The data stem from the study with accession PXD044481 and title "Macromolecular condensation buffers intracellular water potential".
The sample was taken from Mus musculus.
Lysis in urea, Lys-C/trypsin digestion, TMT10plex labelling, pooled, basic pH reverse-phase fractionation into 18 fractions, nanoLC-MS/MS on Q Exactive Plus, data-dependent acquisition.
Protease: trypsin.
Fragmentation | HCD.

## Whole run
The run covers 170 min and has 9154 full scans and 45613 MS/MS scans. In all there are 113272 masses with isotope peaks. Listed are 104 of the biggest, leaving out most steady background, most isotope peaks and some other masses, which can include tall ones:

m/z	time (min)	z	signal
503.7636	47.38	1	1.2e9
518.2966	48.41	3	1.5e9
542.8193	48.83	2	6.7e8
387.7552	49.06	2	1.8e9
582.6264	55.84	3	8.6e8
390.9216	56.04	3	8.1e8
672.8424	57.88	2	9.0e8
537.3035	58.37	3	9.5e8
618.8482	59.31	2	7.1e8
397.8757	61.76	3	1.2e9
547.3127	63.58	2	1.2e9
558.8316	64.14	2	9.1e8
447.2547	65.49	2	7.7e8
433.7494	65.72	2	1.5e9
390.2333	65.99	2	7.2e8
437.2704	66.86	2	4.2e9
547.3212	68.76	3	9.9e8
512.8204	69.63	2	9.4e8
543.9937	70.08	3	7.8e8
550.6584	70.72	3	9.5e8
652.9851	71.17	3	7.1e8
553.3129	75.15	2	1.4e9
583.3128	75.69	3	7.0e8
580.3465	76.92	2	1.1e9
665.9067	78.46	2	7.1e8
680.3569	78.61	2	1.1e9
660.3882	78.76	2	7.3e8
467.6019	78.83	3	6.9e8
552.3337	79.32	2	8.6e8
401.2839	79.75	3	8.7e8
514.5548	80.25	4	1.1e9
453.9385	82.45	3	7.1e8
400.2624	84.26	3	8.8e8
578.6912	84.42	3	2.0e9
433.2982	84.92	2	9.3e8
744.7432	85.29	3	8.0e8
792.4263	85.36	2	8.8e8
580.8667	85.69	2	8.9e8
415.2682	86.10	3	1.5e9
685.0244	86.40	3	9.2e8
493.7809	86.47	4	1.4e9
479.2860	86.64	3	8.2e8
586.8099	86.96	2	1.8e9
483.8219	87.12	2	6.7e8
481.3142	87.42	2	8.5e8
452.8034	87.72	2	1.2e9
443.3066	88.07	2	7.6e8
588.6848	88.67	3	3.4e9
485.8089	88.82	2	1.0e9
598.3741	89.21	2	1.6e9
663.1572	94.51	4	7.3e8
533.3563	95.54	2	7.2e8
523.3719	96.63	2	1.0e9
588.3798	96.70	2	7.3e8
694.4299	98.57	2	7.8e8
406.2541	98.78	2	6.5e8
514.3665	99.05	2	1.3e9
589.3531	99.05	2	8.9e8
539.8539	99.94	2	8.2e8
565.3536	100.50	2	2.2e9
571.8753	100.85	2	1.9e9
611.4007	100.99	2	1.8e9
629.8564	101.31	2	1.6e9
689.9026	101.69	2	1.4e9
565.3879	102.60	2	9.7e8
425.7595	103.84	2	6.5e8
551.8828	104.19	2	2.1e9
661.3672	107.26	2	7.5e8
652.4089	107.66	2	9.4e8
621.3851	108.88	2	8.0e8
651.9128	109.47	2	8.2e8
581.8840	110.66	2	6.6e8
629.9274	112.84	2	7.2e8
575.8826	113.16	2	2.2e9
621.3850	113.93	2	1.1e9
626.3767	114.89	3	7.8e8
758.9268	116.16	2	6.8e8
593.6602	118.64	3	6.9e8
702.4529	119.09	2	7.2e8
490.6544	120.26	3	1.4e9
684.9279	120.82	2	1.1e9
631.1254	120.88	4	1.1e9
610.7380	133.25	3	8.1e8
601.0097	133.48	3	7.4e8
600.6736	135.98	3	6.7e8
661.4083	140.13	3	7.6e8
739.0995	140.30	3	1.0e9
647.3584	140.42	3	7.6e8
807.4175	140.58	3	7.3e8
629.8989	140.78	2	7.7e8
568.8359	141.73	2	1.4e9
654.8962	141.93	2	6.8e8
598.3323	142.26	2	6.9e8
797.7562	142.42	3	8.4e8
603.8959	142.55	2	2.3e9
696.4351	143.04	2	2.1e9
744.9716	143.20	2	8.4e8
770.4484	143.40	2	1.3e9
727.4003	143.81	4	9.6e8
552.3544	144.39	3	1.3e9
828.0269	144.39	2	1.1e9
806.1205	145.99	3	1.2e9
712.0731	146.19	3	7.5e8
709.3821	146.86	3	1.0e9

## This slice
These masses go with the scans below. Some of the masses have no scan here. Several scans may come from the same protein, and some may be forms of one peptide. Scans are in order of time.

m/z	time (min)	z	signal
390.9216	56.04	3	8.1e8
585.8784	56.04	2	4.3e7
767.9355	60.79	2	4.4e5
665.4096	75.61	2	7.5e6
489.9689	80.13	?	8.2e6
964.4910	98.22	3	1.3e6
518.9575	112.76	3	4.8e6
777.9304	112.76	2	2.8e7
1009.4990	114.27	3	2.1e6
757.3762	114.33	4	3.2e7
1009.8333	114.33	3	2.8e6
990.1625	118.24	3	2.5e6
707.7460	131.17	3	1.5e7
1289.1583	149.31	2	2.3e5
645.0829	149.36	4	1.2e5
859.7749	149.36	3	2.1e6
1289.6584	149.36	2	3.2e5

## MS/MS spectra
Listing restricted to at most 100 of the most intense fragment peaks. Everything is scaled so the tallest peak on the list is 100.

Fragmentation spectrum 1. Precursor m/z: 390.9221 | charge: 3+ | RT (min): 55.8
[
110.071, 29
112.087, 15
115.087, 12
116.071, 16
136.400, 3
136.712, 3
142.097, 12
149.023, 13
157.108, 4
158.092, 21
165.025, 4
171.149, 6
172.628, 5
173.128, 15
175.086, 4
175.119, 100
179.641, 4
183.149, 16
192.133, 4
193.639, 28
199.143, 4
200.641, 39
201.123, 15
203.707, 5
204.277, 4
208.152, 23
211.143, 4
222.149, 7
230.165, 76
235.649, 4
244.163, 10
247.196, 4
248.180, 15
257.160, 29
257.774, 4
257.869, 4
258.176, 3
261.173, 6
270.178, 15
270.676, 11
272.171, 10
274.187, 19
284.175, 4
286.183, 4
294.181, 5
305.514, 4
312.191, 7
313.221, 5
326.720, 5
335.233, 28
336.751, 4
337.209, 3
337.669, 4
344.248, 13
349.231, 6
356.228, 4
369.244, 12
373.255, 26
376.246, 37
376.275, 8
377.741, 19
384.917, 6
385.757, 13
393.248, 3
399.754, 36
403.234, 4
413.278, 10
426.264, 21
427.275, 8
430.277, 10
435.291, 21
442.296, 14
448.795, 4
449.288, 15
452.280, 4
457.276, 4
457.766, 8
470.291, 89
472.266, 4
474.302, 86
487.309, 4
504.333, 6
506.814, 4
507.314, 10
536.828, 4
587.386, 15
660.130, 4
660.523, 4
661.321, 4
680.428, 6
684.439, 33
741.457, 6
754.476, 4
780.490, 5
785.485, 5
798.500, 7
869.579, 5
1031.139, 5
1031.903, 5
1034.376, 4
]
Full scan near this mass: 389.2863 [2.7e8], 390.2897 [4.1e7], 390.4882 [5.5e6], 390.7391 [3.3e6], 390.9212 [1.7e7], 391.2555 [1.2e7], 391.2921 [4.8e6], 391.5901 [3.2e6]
Assignments: 112.087 is immonium R-NH3 | 157.108 is y1-H2O | 158.092 is y1-NH3 | 171.149 is int(VV-CO) | 173.128 is int(TV-CO) | 175.119 is y1 | 183.149 is int(PI-CO) | 193.639 is b1^2 | 199.143 is int(VV) | 201.123 is int(TV) | 211.143 is int(PI) | 235.649 is b2-NH3^2 | 244.163 is b2^2 | 257.160 is y2-NH3 | 274.187 is y2 | 284.175 is b3-NH3^2 | 294.181 is int(TPI-H2O) | 312.191 is int(TPI) | 349.231 is b4^2 | 356.228 is y3-NH3 | 373.255 is y3 | 384.917 is p-H2O^3 | 393.248 is y7^2 | 399.754 is b5^2 | 413.278 is int(ITVV) | 449.288 is b6^2 | 457.276 is y4-NH3 | 470.291 is b2-NH3 | 474.302 is y4 | 587.386 is y5 | 680.428 is b4-NH3 | 684.439 is y6 | 780.490 is b5-H2O | 785.485 is y7 | 798.500 is b5
Suggested sequence: [+229.1629]-RTPITVVR
Probability: 99%

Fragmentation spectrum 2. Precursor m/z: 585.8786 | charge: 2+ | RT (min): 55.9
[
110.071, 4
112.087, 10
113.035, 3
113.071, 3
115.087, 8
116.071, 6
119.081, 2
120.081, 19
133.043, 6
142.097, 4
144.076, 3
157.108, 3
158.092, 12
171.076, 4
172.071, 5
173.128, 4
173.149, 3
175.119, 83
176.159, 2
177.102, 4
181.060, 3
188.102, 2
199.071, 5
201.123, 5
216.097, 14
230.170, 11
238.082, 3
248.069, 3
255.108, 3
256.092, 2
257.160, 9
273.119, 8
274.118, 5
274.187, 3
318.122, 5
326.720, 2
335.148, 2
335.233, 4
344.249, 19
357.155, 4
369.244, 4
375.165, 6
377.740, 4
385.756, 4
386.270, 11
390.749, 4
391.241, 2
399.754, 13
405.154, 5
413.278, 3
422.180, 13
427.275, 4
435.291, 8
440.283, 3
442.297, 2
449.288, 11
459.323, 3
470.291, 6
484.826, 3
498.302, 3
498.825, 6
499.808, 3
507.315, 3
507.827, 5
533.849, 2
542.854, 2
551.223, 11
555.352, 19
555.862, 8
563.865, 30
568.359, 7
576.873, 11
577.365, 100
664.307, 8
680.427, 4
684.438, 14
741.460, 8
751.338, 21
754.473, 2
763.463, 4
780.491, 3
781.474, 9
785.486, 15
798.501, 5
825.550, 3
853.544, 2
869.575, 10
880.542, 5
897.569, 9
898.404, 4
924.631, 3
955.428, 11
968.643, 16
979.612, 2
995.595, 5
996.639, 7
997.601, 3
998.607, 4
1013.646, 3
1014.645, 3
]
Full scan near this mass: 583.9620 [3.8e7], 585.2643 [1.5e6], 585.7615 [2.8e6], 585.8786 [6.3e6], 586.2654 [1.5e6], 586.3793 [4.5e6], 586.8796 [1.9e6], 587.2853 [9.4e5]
Same neutral mass as scan 1, in a different charge state and at about the same time. Shared peaks include scan 1's b5, b5^2, b6^2, y1, y2, y6 and y7.
Assignments: 112.087 is immonium R-NH3 | 157.108 is y1-H2O | 158.092 is y1-NH3 | 173.128 is int(TV-CO) | 175.119 is y1 | 201.123 is int(TV) | 230.170 is cleaved tag | 257.160 is y2-NH3 | 274.187 is y2 | 386.270 is b1 | 390.749 is b5-H2O^2 | 391.241 is b5-NH3^2 | 399.754 is b5^2 | 413.278 is int(ITVV) | 440.283 is b6-H2O^2 | 449.288 is b6^2 | 459.323 is a2 | 470.291 is b2-NH3 | 498.825 is b7^2 | 576.873 is p-H2O^2 | 577.365 is p-NH3^2 | 680.427 is b4-NH3 | 684.438 is y6 | 780.491 is b5-H2O | 781.474 is b5-NH3 | 785.486 is y7 | 798.501 is b5 | 869.575 is a6 | 880.542 is b6-NH3 | 897.569 is b6 | 968.643 is a7 | 979.612 is b7-NH3 | 996.639 is b7
Suggested sequence: [+229.1629]-RTPITVVR
Probability: 98%

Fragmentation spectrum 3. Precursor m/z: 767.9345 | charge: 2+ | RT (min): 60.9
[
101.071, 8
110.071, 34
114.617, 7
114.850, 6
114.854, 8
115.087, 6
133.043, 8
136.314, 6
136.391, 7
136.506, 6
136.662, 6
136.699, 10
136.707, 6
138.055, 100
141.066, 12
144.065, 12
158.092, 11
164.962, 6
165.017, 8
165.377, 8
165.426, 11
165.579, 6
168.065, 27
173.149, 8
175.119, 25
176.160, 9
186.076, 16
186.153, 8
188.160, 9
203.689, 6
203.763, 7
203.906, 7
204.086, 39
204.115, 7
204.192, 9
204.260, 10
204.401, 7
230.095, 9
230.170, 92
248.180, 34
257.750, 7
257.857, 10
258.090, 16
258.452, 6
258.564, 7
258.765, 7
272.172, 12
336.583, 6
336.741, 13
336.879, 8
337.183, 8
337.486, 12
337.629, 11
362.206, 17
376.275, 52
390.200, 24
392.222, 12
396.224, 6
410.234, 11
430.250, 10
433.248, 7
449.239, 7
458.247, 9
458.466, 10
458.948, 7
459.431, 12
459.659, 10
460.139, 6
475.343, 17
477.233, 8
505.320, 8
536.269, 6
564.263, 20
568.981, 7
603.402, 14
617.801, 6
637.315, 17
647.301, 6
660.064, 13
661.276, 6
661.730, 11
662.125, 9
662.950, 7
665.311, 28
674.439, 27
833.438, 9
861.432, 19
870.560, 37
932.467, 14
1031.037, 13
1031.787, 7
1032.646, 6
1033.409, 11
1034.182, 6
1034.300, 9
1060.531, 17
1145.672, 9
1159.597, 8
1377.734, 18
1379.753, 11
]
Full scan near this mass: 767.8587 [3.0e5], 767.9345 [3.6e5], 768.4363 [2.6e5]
Assignments: 101.071 is immonium Q | 133.043 is immonium C(cam) | 230.170 is cleaved tag | 362.206 is a1 | 376.275 is y1 | 390.200 is b1 | 396.224 is int(PVAQ) | 449.239 is a2 | 475.343 is y2 | 477.233 is b2 | 536.269 is a3 | 564.263 is b3 | 603.402 is y3 | 637.315 is a4 | 647.301 is b4-H2O | 665.311 is b4 | 674.439 is y4 | 833.438 is a6 | 861.432 is b6 | 870.560 is y6 | 932.467 is b7 | 1060.531 is b8 | 1145.672 is y9 | 1159.597 is b9
Suggested sequence: [+229.1629]-C[+57.0215]SSTPVAQVK[+229.1629]
Probability: 99%

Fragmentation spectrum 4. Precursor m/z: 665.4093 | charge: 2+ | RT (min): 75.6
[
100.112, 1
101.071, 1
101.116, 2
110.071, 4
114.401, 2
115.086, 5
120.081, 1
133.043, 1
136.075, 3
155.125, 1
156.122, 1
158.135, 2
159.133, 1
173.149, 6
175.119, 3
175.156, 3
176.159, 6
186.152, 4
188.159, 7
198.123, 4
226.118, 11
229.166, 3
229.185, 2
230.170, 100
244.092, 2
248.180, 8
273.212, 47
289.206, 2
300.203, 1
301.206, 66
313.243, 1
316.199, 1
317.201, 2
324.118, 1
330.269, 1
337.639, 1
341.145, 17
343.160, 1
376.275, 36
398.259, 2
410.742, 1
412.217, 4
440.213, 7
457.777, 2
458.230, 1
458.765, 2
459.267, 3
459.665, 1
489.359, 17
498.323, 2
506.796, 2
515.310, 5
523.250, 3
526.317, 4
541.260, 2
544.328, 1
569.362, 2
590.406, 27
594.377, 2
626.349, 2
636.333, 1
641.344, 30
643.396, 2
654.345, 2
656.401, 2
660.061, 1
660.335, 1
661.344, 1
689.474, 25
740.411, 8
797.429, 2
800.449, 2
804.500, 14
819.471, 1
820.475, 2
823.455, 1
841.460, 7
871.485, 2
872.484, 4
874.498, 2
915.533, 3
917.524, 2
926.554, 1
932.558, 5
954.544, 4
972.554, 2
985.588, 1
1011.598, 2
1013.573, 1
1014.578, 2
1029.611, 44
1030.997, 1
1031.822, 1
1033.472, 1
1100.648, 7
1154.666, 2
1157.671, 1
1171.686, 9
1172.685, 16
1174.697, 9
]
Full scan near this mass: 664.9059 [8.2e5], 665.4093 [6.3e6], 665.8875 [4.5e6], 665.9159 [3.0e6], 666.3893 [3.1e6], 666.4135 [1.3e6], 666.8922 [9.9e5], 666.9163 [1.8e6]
Assignments: 101.071 is immonium Q | 198.123 is int(PQ-CO) | 226.118 is int(PQ) | 230.170 is cleaved tag | 244.092 is int(QD) | 273.212 is a1 | 301.206 is b1 | 341.145 is int(PQD) | 343.160 is int(QDV) | 376.275 is y1 | 398.259 is b2 | 440.213 is int(PQDV) | 457.777 is y6-H2O^2 | 489.359 is y2 | 498.323 is a3 | 506.796 is y7-NH3^2 | 515.310 is y7^2 | 526.317 is b3 | 541.260 is int(PQDVT) | 590.406 is y3 | 641.344 is b4 | 654.345 is int(PQDVTL) | 656.401 is p-H2O^2 | 689.474 is y4 | 740.411 is b5 | 804.500 is y5 | 823.455 is b6-H2O | 841.460 is b6 | 915.533 is y6-NH3 | 926.554 is a7 | 932.558 is y6 | 954.544 is b7 | 1011.598 is y7-H2O | 1029.611 is y7
Suggested sequence: [+229.1629]-APQDVTLK[+229.1629]
Probability: 99%
Probably mixed in: [+229.1629]-SPPPEFAK[+229.1629]/2 at m/z 665.89, with 594.377 is y3 | 820.475 is y5 | 917.524 is y6 | 1014.578 is y7

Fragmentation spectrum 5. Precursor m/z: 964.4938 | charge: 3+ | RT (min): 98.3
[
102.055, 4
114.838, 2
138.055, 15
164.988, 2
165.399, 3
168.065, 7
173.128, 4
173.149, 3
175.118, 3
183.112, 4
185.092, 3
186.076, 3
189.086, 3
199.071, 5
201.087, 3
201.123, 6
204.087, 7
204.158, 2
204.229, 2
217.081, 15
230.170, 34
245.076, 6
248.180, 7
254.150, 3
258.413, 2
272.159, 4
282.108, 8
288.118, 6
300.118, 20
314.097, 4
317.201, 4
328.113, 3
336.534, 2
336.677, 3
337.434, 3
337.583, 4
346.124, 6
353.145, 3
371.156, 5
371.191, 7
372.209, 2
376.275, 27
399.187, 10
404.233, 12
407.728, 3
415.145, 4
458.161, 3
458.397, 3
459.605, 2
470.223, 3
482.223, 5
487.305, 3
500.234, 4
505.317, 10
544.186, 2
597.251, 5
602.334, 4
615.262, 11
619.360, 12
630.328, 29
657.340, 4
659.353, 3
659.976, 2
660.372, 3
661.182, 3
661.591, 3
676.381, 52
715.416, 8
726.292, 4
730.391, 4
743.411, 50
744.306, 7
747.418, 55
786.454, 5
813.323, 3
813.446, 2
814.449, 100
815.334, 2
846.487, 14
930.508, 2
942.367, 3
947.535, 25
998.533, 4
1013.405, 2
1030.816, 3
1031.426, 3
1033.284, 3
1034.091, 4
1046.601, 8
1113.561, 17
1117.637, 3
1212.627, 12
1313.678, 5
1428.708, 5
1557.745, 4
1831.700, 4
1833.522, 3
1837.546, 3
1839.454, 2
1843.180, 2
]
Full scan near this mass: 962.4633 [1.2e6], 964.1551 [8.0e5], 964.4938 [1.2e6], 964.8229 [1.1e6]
Assignments: 102.055 is immonium E | 173.128 is int(VT-CO) | 183.112 is int(VT-H2O) | 185.092 is int(SP) | 189.086 is int(TD-CO) | 199.071 is int(TD-H2O) | 201.087 is int(EA) | 201.123 is int(VT) | 217.081 is int(TD) | 230.170 is cleaved tag | 245.076 is int(DE) | 254.150 is int(AVT-H2O) | 272.159 is int(AVT) | 282.108 is int(PSD-H2O) | 288.118 is int(SEA) | 300.118 is int(PSD) | 317.201 is b1 | 328.113 is int(TDE-H2O) | 346.124 is int(TDE) | 371.156 is int(APSD) | 376.275 is y1 | 399.187 is int(PSDV) | 404.233 is b2 | 487.305 is y2-H2O | 500.234 is int(PSDVT) | 505.317 is y2 | 602.334 is y3-NH3 | 615.262 is int(PSDVTD) | 619.360 is y3 | 630.328 is b4 | 659.353 is y4-NH3 | 676.381 is y4 | 715.416 is a5 | 730.391 is y5-NH3 | 743.411 is b5 | 747.418 is y5 | 786.454 is a6 | 814.449 is b6 | 846.487 is y6 | 930.508 is y7-NH3 | 947.535 is y7 | 998.533 is b8 | 1046.601 is y8 | 1113.561 is b9 | 1117.637 is y9 | 1212.627 is b10 | 1313.678 is b11 | 1428.708 is b12 | 1557.745 is b13
Suggested sequence: [+229.1629]-SSPEIAPSDVTDESEAVTVAGNEK[+229.1629] with an M+1 precursor
Probability: 99%

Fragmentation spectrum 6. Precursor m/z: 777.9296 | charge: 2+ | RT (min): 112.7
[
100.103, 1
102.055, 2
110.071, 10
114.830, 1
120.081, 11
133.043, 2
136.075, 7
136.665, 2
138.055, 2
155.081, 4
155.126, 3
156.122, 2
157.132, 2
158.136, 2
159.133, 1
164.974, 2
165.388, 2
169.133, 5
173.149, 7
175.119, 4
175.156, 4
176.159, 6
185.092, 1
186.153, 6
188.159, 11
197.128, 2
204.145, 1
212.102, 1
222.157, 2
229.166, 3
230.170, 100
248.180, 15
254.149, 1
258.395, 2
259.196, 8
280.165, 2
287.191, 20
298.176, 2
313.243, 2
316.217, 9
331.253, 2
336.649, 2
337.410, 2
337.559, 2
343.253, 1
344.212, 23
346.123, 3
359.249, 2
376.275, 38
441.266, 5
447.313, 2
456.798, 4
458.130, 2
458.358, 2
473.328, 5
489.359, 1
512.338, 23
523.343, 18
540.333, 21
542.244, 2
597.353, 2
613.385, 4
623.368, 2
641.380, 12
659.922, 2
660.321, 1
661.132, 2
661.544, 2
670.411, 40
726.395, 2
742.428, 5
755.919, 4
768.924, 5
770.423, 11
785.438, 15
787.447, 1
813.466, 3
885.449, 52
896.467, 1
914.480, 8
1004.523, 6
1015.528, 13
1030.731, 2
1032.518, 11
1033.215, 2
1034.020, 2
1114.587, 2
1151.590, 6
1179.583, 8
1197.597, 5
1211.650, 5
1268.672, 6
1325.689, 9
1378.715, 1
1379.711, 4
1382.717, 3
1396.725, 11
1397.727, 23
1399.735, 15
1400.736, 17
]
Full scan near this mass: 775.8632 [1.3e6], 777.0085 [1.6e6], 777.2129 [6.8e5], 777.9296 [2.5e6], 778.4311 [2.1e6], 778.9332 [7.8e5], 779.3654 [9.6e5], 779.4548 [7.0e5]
Assignments: 102.055 is immonium E | 120.081 is immonium F | 155.081 is int(GP) | 169.133 is int(PV-CO) | 197.128 is int(PV) | 230.170 is cleaved tag | 254.149 is int(GPV) | 259.196 is a1 | 280.165 is int(PVT-H2O) | 287.191 is b1 | 298.176 is int(PVT) | 316.217 is a2 | 344.212 is b2 | 346.123 is int(TED) | 359.249 is y1-NH3 | 376.275 is y1 | 441.266 is b3 | 512.338 is a4 | 523.343 is y2 | 540.333 is b4 | 542.244 is int(PVTED) | 613.385 is a5 | 623.368 is b5-H2O | 641.380 is b5 | 670.411 is y3 | 742.428 is a6 | 768.924 is p-H2O^2 | 770.423 is b6 | 785.438 is y4 | 885.449 is b7 | 896.467 is y5-H2O | 914.480 is y5 | 1004.523 is a8 | 1015.528 is y6 | 1032.518 is b8 | 1114.587 is y7 | 1151.590 is a9 | 1179.583 is b9 | 1211.650 is y8 | 1268.672 is y9
Suggested sequence: [+229.1629]-GGPVTEDFFK[+229.1629]
Probability: 99%

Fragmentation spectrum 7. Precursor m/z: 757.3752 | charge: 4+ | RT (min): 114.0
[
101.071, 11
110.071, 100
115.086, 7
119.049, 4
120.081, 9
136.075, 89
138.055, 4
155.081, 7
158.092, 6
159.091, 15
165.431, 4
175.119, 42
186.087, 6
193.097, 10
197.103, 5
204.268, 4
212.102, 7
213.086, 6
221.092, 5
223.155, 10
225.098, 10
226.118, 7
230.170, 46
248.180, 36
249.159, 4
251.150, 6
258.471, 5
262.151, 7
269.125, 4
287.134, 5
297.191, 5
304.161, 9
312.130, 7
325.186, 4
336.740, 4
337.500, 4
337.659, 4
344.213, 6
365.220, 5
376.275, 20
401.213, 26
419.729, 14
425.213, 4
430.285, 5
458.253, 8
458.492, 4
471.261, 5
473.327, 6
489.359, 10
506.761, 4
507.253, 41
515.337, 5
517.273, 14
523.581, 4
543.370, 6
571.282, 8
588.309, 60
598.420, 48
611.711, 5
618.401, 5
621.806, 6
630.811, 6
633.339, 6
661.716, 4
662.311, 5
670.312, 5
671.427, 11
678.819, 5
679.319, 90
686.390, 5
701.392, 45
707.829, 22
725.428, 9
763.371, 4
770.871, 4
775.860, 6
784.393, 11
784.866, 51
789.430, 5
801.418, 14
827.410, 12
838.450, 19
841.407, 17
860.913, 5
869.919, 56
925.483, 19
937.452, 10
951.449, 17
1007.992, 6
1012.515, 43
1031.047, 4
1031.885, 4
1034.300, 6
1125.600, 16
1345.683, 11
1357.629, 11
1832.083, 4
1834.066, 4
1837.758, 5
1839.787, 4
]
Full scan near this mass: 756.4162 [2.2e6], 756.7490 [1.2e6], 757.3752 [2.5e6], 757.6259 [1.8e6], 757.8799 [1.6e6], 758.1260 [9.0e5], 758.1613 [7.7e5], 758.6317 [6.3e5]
Assignments: 101.071 is immonium Q | 110.071 is immonium H | 136.075 is immonium Y | 155.081 is int(GP) | 158.092 is y1-NH3 | 159.091 is immonium W | 175.119 is y1 | 186.087 is int(AN) | 193.097 is int(GY-CO) | 197.103 is int(SH-CO) | 212.102 is int(GPG) | 213.086 is int(DP) | 221.092 is int(GY) | 223.155 is int(HI-CO) | 225.098 is int(SH) | 230.170 is cleaved tag | 251.150 is int(HI) | 287.134 is y2-NH3 | 304.161 is y2 | 312.130 is int(SSH) | 325.186 is int(GPGL) | 344.213 is b1 | 401.213 is b4^2 | 419.729 is y7^2 | 425.213 is int(LSSH) | 506.761 is y9^2 | 507.253 is b6^2 | 517.273 is y4 | 571.282 is b7^2 | 588.309 is y5 | 621.806 is b8^2 | 670.312 is b9-H2O^2 | 679.319 is b9^2 | 686.390 is b3 | 701.392 is y6 | 707.829 is b10^2 | 775.860 is b12-H2O^2 | 784.393 is b4-NH3 | 784.866 is b12^2 | 801.418 is b4 | 838.450 is y7 | 841.407 is b13^2 | 860.913 is b14-H2O^2 | 869.919 is b14^2 | 925.483 is y8 | 951.449 is b15^2 | 1007.992 is b16^2 | 1012.515 is y9 | 1125.600 is y10 | 1345.683 is y12 | 1357.629 is b9
Suggested sequence: [+229.1629]-NWRDPDQTDGPGLGYLSSHIANVER
Probability: 99%

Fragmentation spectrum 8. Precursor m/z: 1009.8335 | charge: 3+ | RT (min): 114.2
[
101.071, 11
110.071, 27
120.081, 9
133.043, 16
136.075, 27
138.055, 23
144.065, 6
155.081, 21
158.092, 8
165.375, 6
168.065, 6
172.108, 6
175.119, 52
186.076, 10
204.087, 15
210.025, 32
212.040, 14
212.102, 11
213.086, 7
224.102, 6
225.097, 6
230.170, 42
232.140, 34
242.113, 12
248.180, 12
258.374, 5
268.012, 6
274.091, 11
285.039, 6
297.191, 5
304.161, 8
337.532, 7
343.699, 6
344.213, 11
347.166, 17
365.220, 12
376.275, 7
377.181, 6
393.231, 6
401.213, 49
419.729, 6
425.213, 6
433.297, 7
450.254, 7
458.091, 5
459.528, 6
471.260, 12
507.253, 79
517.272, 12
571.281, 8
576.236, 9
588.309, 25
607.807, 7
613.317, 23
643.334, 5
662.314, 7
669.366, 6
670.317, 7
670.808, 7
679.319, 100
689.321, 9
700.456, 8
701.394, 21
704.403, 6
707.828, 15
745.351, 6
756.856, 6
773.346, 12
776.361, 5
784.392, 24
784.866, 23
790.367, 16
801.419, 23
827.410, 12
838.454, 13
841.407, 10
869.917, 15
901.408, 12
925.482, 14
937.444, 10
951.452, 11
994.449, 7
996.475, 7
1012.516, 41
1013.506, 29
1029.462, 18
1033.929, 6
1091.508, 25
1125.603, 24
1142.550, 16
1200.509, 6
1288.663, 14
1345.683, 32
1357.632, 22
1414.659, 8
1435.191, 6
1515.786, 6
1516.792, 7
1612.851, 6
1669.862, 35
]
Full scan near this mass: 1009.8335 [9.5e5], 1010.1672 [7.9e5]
Assignments: 101.071 is immonium Q | 110.071 is immonium H | 136.075 is immonium Y | 155.081 is int(GP) | 158.092 is y1-NH3 | 175.119 is y1 | 212.102 is int(GPG) | 213.086 is int(DP) | 225.097 is int(SH) | 230.170 is cleaved tag | 304.161 is y2 | 343.699 is b3^2 | 344.213 is b1 | 401.213 is b4^2 | 419.729 is y7^2 | 425.213 is int(LSSH) | 507.253 is b6^2 | 517.272 is y4 | 571.281 is b7^2 | 588.309 is y5 | 669.366 is b3-NH3 | 670.317 is b9-H2O^2 | 670.808 is b9-NH3^2 | 679.319 is b9^2 | 701.394 is y6 | 707.828 is b10^2 | 776.361 is b12-NH3^2 | 784.392 is b4-NH3 | 784.866 is b12^2 | 801.419 is b4 | 838.454 is y7 | 841.407 is b13^2 | 869.917 is b14^2 | 925.482 is y8 | 951.452 is b15^2 | 996.475 is b6-NH3 | 1012.516 is y9 | 1013.506 is b6 | 1125.603 is y10 | 1288.663 is y11 | 1345.683 is y12 | 1357.632 is b9 | 1414.659 is b10 | 1515.786 is y14 | 1516.792 is y14 13C | 1612.851 is y15 | 1669.862 is y16
Suggested sequence: [+229.1629]-NWRDPDQTDGPGLGYLSSHIANVER with an M+1 precursor
Probability: 99%

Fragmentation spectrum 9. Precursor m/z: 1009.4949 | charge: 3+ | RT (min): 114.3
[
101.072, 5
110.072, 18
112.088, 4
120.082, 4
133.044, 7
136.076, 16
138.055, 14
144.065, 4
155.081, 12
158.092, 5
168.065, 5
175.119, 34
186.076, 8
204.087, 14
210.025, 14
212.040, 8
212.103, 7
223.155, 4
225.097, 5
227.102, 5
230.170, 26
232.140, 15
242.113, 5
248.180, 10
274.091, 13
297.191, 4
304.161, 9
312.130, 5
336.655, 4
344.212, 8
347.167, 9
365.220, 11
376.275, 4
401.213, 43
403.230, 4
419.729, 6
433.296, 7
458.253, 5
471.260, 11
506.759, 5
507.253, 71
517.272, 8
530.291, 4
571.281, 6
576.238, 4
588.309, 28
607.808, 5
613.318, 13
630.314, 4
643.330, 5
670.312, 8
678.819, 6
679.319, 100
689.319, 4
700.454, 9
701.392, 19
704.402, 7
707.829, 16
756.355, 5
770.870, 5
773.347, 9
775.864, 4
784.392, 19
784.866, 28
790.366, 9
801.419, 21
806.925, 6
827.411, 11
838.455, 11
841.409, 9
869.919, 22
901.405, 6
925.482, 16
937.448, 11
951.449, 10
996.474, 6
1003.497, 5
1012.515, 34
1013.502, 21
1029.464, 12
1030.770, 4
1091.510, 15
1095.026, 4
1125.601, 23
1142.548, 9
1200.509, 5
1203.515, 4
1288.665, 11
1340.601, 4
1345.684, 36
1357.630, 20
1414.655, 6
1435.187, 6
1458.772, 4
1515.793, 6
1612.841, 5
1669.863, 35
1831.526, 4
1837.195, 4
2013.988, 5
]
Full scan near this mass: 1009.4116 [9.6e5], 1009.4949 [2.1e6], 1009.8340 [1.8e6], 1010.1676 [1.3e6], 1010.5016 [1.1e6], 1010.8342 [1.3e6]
Same neutral mass as scan 7, in a different charge state and at about the same time. Shared peaks include that scan's y6, y7, y7^2, y8, y9, y9^2, y10 and y12.
Assignments: 101.072 is immonium Q | 110.072 is immonium H | 112.088 is immonium R-NH3 | 136.076 is immonium Y | 155.081 is int(GP) | 158.092 is y1-NH3 | 175.119 is y1 | 212.103 is int(GPG) | 225.097 is int(SH) | 230.170 is cleaved tag | 304.161 is y2 | 312.130 is int(SSH) | 344.212 is b1 | 401.213 is b4^2 | 403.230 is y3 | 419.729 is y7^2 | 506.759 is y9^2 | 507.253 is b6^2 | 517.272 is y4 | 530.291 is b2 | 571.281 is b7^2 | 588.309 is y5 | 670.312 is b9-H2O^2 | 679.319 is b9^2 | 701.392 is y6 | 707.829 is b10^2 | 756.355 is b11^2 | 775.864 is b12-H2O^2 | 784.392 is b4-NH3 | 784.866 is b12^2 | 801.419 is b4 | 806.925 is y15^2 | 838.455 is y7 | 841.409 is b13^2 | 869.919 is b14^2 | 925.482 is y8 | 951.449 is b15^2 | 996.474 is b6-NH3 | 1003.497 is p-H2O^3 | 1012.515 is y9 | 1013.502 is b6 | 1095.026 is b18^2 | 1125.601 is y10 | 1288.665 is y11 | 1340.601 is b9-NH3 | 1345.684 is y12 | 1357.630 is b9 | 1414.655 is b10 | 1458.772 is y13 | 1515.793 is y14 | 1612.841 is y15 | 1669.863 is y16 | 2013.988 is y19
Suggested sequence: [+229.1629]-NWRDPDQTDGPGLGYLSSHIANVER
Probability: 90%

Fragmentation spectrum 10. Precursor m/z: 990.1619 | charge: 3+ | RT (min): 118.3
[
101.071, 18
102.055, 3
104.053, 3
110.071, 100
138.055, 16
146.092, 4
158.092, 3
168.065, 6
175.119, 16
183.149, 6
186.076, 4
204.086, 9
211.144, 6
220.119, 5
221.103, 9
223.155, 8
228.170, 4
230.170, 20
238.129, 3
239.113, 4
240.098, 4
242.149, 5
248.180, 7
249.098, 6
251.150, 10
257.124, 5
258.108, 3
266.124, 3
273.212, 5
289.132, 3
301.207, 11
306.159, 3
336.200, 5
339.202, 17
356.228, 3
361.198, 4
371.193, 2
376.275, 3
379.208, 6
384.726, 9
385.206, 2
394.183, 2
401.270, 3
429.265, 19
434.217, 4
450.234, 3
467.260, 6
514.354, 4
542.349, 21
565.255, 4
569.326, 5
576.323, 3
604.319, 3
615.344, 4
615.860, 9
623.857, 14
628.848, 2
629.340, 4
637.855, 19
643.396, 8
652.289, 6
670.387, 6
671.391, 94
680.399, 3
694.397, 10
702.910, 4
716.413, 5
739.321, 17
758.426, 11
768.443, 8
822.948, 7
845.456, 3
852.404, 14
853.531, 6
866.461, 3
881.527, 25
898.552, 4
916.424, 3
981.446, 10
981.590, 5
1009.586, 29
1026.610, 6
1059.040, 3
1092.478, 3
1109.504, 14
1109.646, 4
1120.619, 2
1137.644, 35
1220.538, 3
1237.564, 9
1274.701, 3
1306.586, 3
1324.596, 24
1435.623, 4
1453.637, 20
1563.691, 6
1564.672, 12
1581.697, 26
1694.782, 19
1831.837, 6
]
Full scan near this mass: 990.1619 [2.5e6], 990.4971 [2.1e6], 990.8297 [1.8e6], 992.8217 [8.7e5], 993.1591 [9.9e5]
Assignments: 101.071 is immonium Q | 102.055 is immonium E | 104.053 is immonium M | 110.071 is immonium H | 158.092 is y1-NH3 | 175.119 is y1 | 183.149 is int(PL-CO) | 211.144 is int(PL) | 223.155 is int(HL-CO) | 230.170 is cleaved tag | 238.129 is int(QH-CO) | 240.098 is int(QE-H2O) | 242.149 is int(QL) | 251.150 is int(HL) | 257.124 is int(QQ) | 258.108 is int(QE) | 266.124 is int(QH) | 273.212 is a1 | 289.132 is y2-NH3 | 301.207 is b1 | 306.159 is y2 | 339.202 is int(PLQ) | 371.193 is int(QLE) | 379.208 is int(QHL) | 394.183 is int(QQH) | 401.270 is a2 | 429.265 is b2 | 434.217 is y3 | 467.260 is int(PLQQ) | 514.354 is a3 | 542.349 is b3 | 565.255 is y4 | 604.319 is int(PLQQH) | 628.848 is b9-H2O^2 | 629.340 is b9-NH3^2 | 637.855 is b9^2 | 643.396 is a4 | 652.289 is y5 | 671.391 is b4 | 694.397 is b10^2 | 739.321 is y6 | 758.426 is b11^2 | 768.443 is b5 | 822.948 is b12^2 | 852.404 is y7 | 853.531 is a6 | 866.461 is b13^2 | 881.527 is b6 | 916.424 is y15^2 | 981.446 is y8 | 981.590 is a7 | 1009.586 is b7 | 1059.040 is b16^2 | 1092.478 is y9-NH3 | 1109.504 is y9 | 1109.646 is a8 | 1120.619 is b8-NH3 | 1137.644 is b8 | 1220.538 is y10-NH3 | 1237.564 is y10 | 1274.701 is b9 | 1306.586 is y11-H2O | 1324.596 is y11 | 1435.623 is y12-H2O | 1453.637 is y12 | 1563.691 is y13-H2O | 1564.672 is y13-NH3 | 1581.697 is y13 | 1694.782 is y14 | 1831.837 is y15
Suggested sequence: [+229.1629]-AQLEPLQQHLQESQQEISSMQMR
Probability: 99%

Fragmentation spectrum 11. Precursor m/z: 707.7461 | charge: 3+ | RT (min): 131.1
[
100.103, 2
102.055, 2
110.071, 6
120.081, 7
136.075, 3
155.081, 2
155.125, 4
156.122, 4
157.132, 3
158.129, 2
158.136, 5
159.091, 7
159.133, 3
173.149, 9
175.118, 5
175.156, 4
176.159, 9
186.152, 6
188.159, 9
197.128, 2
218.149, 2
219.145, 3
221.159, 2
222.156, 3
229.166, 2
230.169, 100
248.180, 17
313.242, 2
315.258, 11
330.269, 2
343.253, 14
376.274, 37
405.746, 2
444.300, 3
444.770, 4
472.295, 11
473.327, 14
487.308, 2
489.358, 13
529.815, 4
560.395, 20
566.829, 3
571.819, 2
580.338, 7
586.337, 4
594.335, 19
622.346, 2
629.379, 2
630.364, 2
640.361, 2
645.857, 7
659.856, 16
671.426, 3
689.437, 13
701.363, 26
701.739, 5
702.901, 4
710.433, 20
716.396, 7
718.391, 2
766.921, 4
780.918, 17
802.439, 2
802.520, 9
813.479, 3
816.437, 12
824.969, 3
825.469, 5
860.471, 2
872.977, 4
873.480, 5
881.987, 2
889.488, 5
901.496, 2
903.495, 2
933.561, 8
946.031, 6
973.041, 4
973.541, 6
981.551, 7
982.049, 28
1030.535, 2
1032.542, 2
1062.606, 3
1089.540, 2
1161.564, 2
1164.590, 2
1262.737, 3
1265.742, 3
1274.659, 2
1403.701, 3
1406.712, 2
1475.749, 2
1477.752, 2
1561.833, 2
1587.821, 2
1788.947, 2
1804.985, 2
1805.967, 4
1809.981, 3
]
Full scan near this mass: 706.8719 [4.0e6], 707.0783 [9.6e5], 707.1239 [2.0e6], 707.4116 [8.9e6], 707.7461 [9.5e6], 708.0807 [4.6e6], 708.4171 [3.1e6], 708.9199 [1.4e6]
Assignments: 102.055 is immonium E | 230.169 is cleaved tag | 315.258 is a1 | 343.253 is b1 | 376.274 is y1 | 444.300 is a2 | 472.295 is b2 | 487.308 is int(K[+229.1629]E) | 489.358 is y2 | 529.815 is b5^2 | 560.395 is y3 | 586.337 is b3 | 594.335 is b6^2 | 659.856 is b7^2 | 671.426 is y4-H2O | 689.437 is y4 | 701.363 is b4 | 701.739 is p-NH3^3 | 710.433 is y8^2 | 716.396 is b8^2 | 780.918 is b9^2 | 802.520 is y5 | 816.437 is b10^2 | 824.969 is y10^2 | 825.469 is y10^2 13C | 872.977 is b11^2 | 873.480 is b11^2 13C | 889.488 is y11^2 | 933.561 is y6 | 1062.606 is y7
Suggested sequence: [+229.1629]-LENDK[+229.1629]EMLEALK[+229.1629] with an M+1 precursor
Probability: 99%

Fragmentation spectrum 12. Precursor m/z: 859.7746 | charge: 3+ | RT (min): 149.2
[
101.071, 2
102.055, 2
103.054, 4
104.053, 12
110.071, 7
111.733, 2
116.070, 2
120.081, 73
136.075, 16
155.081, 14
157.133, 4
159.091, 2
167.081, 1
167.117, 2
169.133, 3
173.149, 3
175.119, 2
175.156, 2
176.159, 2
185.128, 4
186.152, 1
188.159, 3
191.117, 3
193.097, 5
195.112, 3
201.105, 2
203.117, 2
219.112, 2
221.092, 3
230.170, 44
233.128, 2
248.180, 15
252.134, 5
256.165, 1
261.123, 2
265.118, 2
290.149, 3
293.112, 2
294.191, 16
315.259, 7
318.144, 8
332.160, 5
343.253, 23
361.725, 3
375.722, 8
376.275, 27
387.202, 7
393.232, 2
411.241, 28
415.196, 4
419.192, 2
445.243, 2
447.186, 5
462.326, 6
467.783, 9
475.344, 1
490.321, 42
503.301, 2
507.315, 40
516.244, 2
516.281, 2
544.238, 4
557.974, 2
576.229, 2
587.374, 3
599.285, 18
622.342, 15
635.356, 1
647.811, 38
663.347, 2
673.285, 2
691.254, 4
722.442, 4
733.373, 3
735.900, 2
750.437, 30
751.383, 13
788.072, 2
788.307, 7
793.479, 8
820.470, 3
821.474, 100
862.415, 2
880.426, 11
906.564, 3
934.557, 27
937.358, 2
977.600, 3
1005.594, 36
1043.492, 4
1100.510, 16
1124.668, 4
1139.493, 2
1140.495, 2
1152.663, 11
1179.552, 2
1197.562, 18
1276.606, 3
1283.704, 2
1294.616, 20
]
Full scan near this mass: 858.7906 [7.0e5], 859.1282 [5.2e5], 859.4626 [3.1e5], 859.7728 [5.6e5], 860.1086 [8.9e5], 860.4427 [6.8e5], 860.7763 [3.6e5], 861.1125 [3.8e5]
Assignments: 102.055 is immonium E | 104.053 is immonium M | 120.081 is immonium F | 136.075 is immonium Y | 155.081 is int(PG) | 157.133 is int(AL-CO) | 167.117 is int(PP-CO) | 185.128 is int(AL) | 191.117 is int(AF-CO) | 193.097 is int(GY-CO) | 195.112 is int(PP) | 219.112 is int(AF) | 221.092 is int(GY) | 230.170 is cleaved tag | 233.128 is int(PY-CO) | 252.134 is int(PPG) | 256.165 is int(ALA) | 261.123 is int(PY) | 265.118 is int(YE-CO) | 293.112 is int(YE) | 315.259 is a1 | 318.144 is int(PGY) | 332.160 is int(PYA) | 343.253 is b1 | 376.275 is y1 | 415.196 is int(PPGY) | 445.243 is int(PYAL) | 447.186 is int(PGYE) | 462.326 is a2 | 490.321 is b2 | 507.315 is y2 | 516.281 is int(PYALA) | 544.238 is int(PPGYE) | 576.229 is int(PGYEE) | 587.374 is b3 | 599.285 is y8^2 | 622.342 is y3 | 647.811 is y9^2 | 663.347 is int(PYALAF) | 673.285 is int(PPGYEE) | 691.254 is int(PGYEED) | 722.442 is a4 | 733.373 is y4-H2O | 750.437 is b4 | 751.383 is y4 | 793.479 is a5 | 821.474 is b5 | 862.415 is y5-H2O | 880.426 is y5 | 906.564 is a6 | 934.557 is b6 | 977.600 is a7 | 1005.594 is b7 | 1043.492 is y6 | 1100.510 is y7 | 1124.668 is a8 | 1152.663 is b8 | 1179.552 is y8-H2O | 1197.562 is y8 | 1276.606 is y9-H2O | 1283.704 is b9 | 1294.616 is y9
Suggested sequence: [+229.1629]-LFPYALAFMPPGYEEDMK[+229.1629]
Probability: 99%

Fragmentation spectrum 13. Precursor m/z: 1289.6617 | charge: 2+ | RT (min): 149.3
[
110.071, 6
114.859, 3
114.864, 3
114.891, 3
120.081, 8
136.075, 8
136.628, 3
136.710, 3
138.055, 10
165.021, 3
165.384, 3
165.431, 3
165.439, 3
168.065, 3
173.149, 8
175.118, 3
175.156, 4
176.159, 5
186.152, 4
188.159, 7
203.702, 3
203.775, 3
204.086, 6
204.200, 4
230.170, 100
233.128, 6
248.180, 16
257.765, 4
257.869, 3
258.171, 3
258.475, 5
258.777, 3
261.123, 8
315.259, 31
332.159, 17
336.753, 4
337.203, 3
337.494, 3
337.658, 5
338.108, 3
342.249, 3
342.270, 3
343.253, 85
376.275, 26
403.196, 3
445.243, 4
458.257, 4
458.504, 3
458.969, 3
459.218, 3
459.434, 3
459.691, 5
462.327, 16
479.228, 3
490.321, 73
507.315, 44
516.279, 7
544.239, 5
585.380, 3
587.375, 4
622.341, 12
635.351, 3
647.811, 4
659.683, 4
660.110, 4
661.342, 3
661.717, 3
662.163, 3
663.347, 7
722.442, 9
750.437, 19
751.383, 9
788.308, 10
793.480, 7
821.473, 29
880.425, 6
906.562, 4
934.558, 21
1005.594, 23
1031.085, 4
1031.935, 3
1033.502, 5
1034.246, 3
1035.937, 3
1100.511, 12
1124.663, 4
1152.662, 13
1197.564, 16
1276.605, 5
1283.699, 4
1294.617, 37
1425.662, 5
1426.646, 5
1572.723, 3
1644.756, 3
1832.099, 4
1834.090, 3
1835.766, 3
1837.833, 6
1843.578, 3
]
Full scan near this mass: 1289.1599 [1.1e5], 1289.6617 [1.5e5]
Assignments: 120.081 is immonium F | 136.075 is immonium Y | 230.170 is cleaved tag | 233.128 is int(PY-CO) | 261.123 is int(PY) | 315.259 is a1 | 332.159 is int(PYA) | 343.253 is b1 | 376.275 is y1 | 445.243 is int(PYAL) | 462.327 is a2 | 479.228 is int(FPYA) | 490.321 is b2 | 507.315 is y2 | 516.279 is int(PYALA) | 544.239 is int(PPGYE) | 587.375 is b3 | 622.341 is y3 | 647.811 is y9^2 | 663.347 is int(PYALAF) | 722.442 is a4 | 750.437 is b4 | 751.383 is y4 | 793.480 is a5 | 821.473 is b5 | 880.425 is y5 | 906.562 is a6 | 934.558 is b6 | 1005.594 is b7 | 1100.511 is y7 | 1124.663 is a8 | 1152.662 is b8 | 1197.564 is y8 | 1276.605 is y9-H2O | 1283.699 is b9 | 1294.617 is y9 | 1425.662 is y10 | 1572.723 is y11
Suggested sequence: [+229.1629]-LFPYALAFMPPGYEEDMK[+229.1629] with an M+1 precursor
Probability: 99%

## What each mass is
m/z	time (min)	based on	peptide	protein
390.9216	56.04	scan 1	[+229.1629]-RTPITVVR	Gsn
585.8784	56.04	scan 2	[+229.1629]-RTPITVVR	Gsn
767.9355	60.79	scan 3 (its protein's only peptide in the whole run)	[+229.1629]-C[+57.0215]SSTPVAQVK[+229.1629]	Rbm33 (rests on one peptide)
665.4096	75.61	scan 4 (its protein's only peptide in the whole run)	[+229.1629]-APQDVTLK[+229.1629]	Osmr (rests on one peptide)
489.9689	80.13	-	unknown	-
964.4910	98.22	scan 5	[+229.1629]-SSPEIAPSDVTDESEAVTVAGNEK[+229.1629] with an M+1 precursor	Eps15
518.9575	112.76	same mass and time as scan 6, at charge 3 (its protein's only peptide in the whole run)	[+229.1629]-GGPVTEDFFK[+229.1629]	Cog6 (rests on one peptide)
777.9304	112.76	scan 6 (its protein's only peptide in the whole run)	[+229.1629]-GGPVTEDFFK[+229.1629]	Cog6 (rests on one peptide)
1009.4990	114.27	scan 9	[+229.1629]-NWRDPDQTDGPGLGYLSSHIANVER	Gsn
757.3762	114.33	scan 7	[+229.1629]-NWRDPDQTDGPGLGYLSSHIANVER	Gsn
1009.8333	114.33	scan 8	[+229.1629]-NWRDPDQTDGPGLGYLSSHIANVER with an M+1 precursor	Gsn
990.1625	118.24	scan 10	[+229.1629]-AQLEPLQQHLQESQQEISSMQMR	Eps15
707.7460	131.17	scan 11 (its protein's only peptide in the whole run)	[+229.1629]-LENDK[+229.1629]EMLEALK[+229.1629] with an M+1 precursor	Cog6 (rests on one peptide)
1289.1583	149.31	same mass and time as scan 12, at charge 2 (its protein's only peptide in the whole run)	[+229.1629]-LFPYALAFMPPGYEEDMK[+229.1629]	Naa15 (rests on one peptide)
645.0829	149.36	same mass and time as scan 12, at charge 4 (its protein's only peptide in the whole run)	[+229.1629]-LFPYALAFMPPGYEEDMK[+229.1629]	Naa15 (rests on one peptide)
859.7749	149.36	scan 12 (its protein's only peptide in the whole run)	[+229.1629]-LFPYALAFMPPGYEEDMK[+229.1629]	Naa15 (rests on one peptide)
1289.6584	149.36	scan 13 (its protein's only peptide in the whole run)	[+229.1629]-LFPYALAFMPPGYEEDMK[+229.1629] with an M+1 precursor	Naa15 (rests on one peptide)

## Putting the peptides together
- Scans 1, 2, 7, 8 and 9: 2 peptides of Gelsolin (Gsn, P13020). These scans cover residues 393-417 and 739-746 of its 780 residues.
- Scans 5 and 10: 2 peptides of Epidermal growth factor receptor substrate 15 (Eps15, P42567). These scans cover residues 473-495 and 561-584 of its 897 residues.
- Scans 6 and 11: 2 peptides of Conserved oligomeric Golgi complex subunit 6 (Cog6, Q8R3I3). These scans cover residues 47-58 and 175-184 of its 657 residues.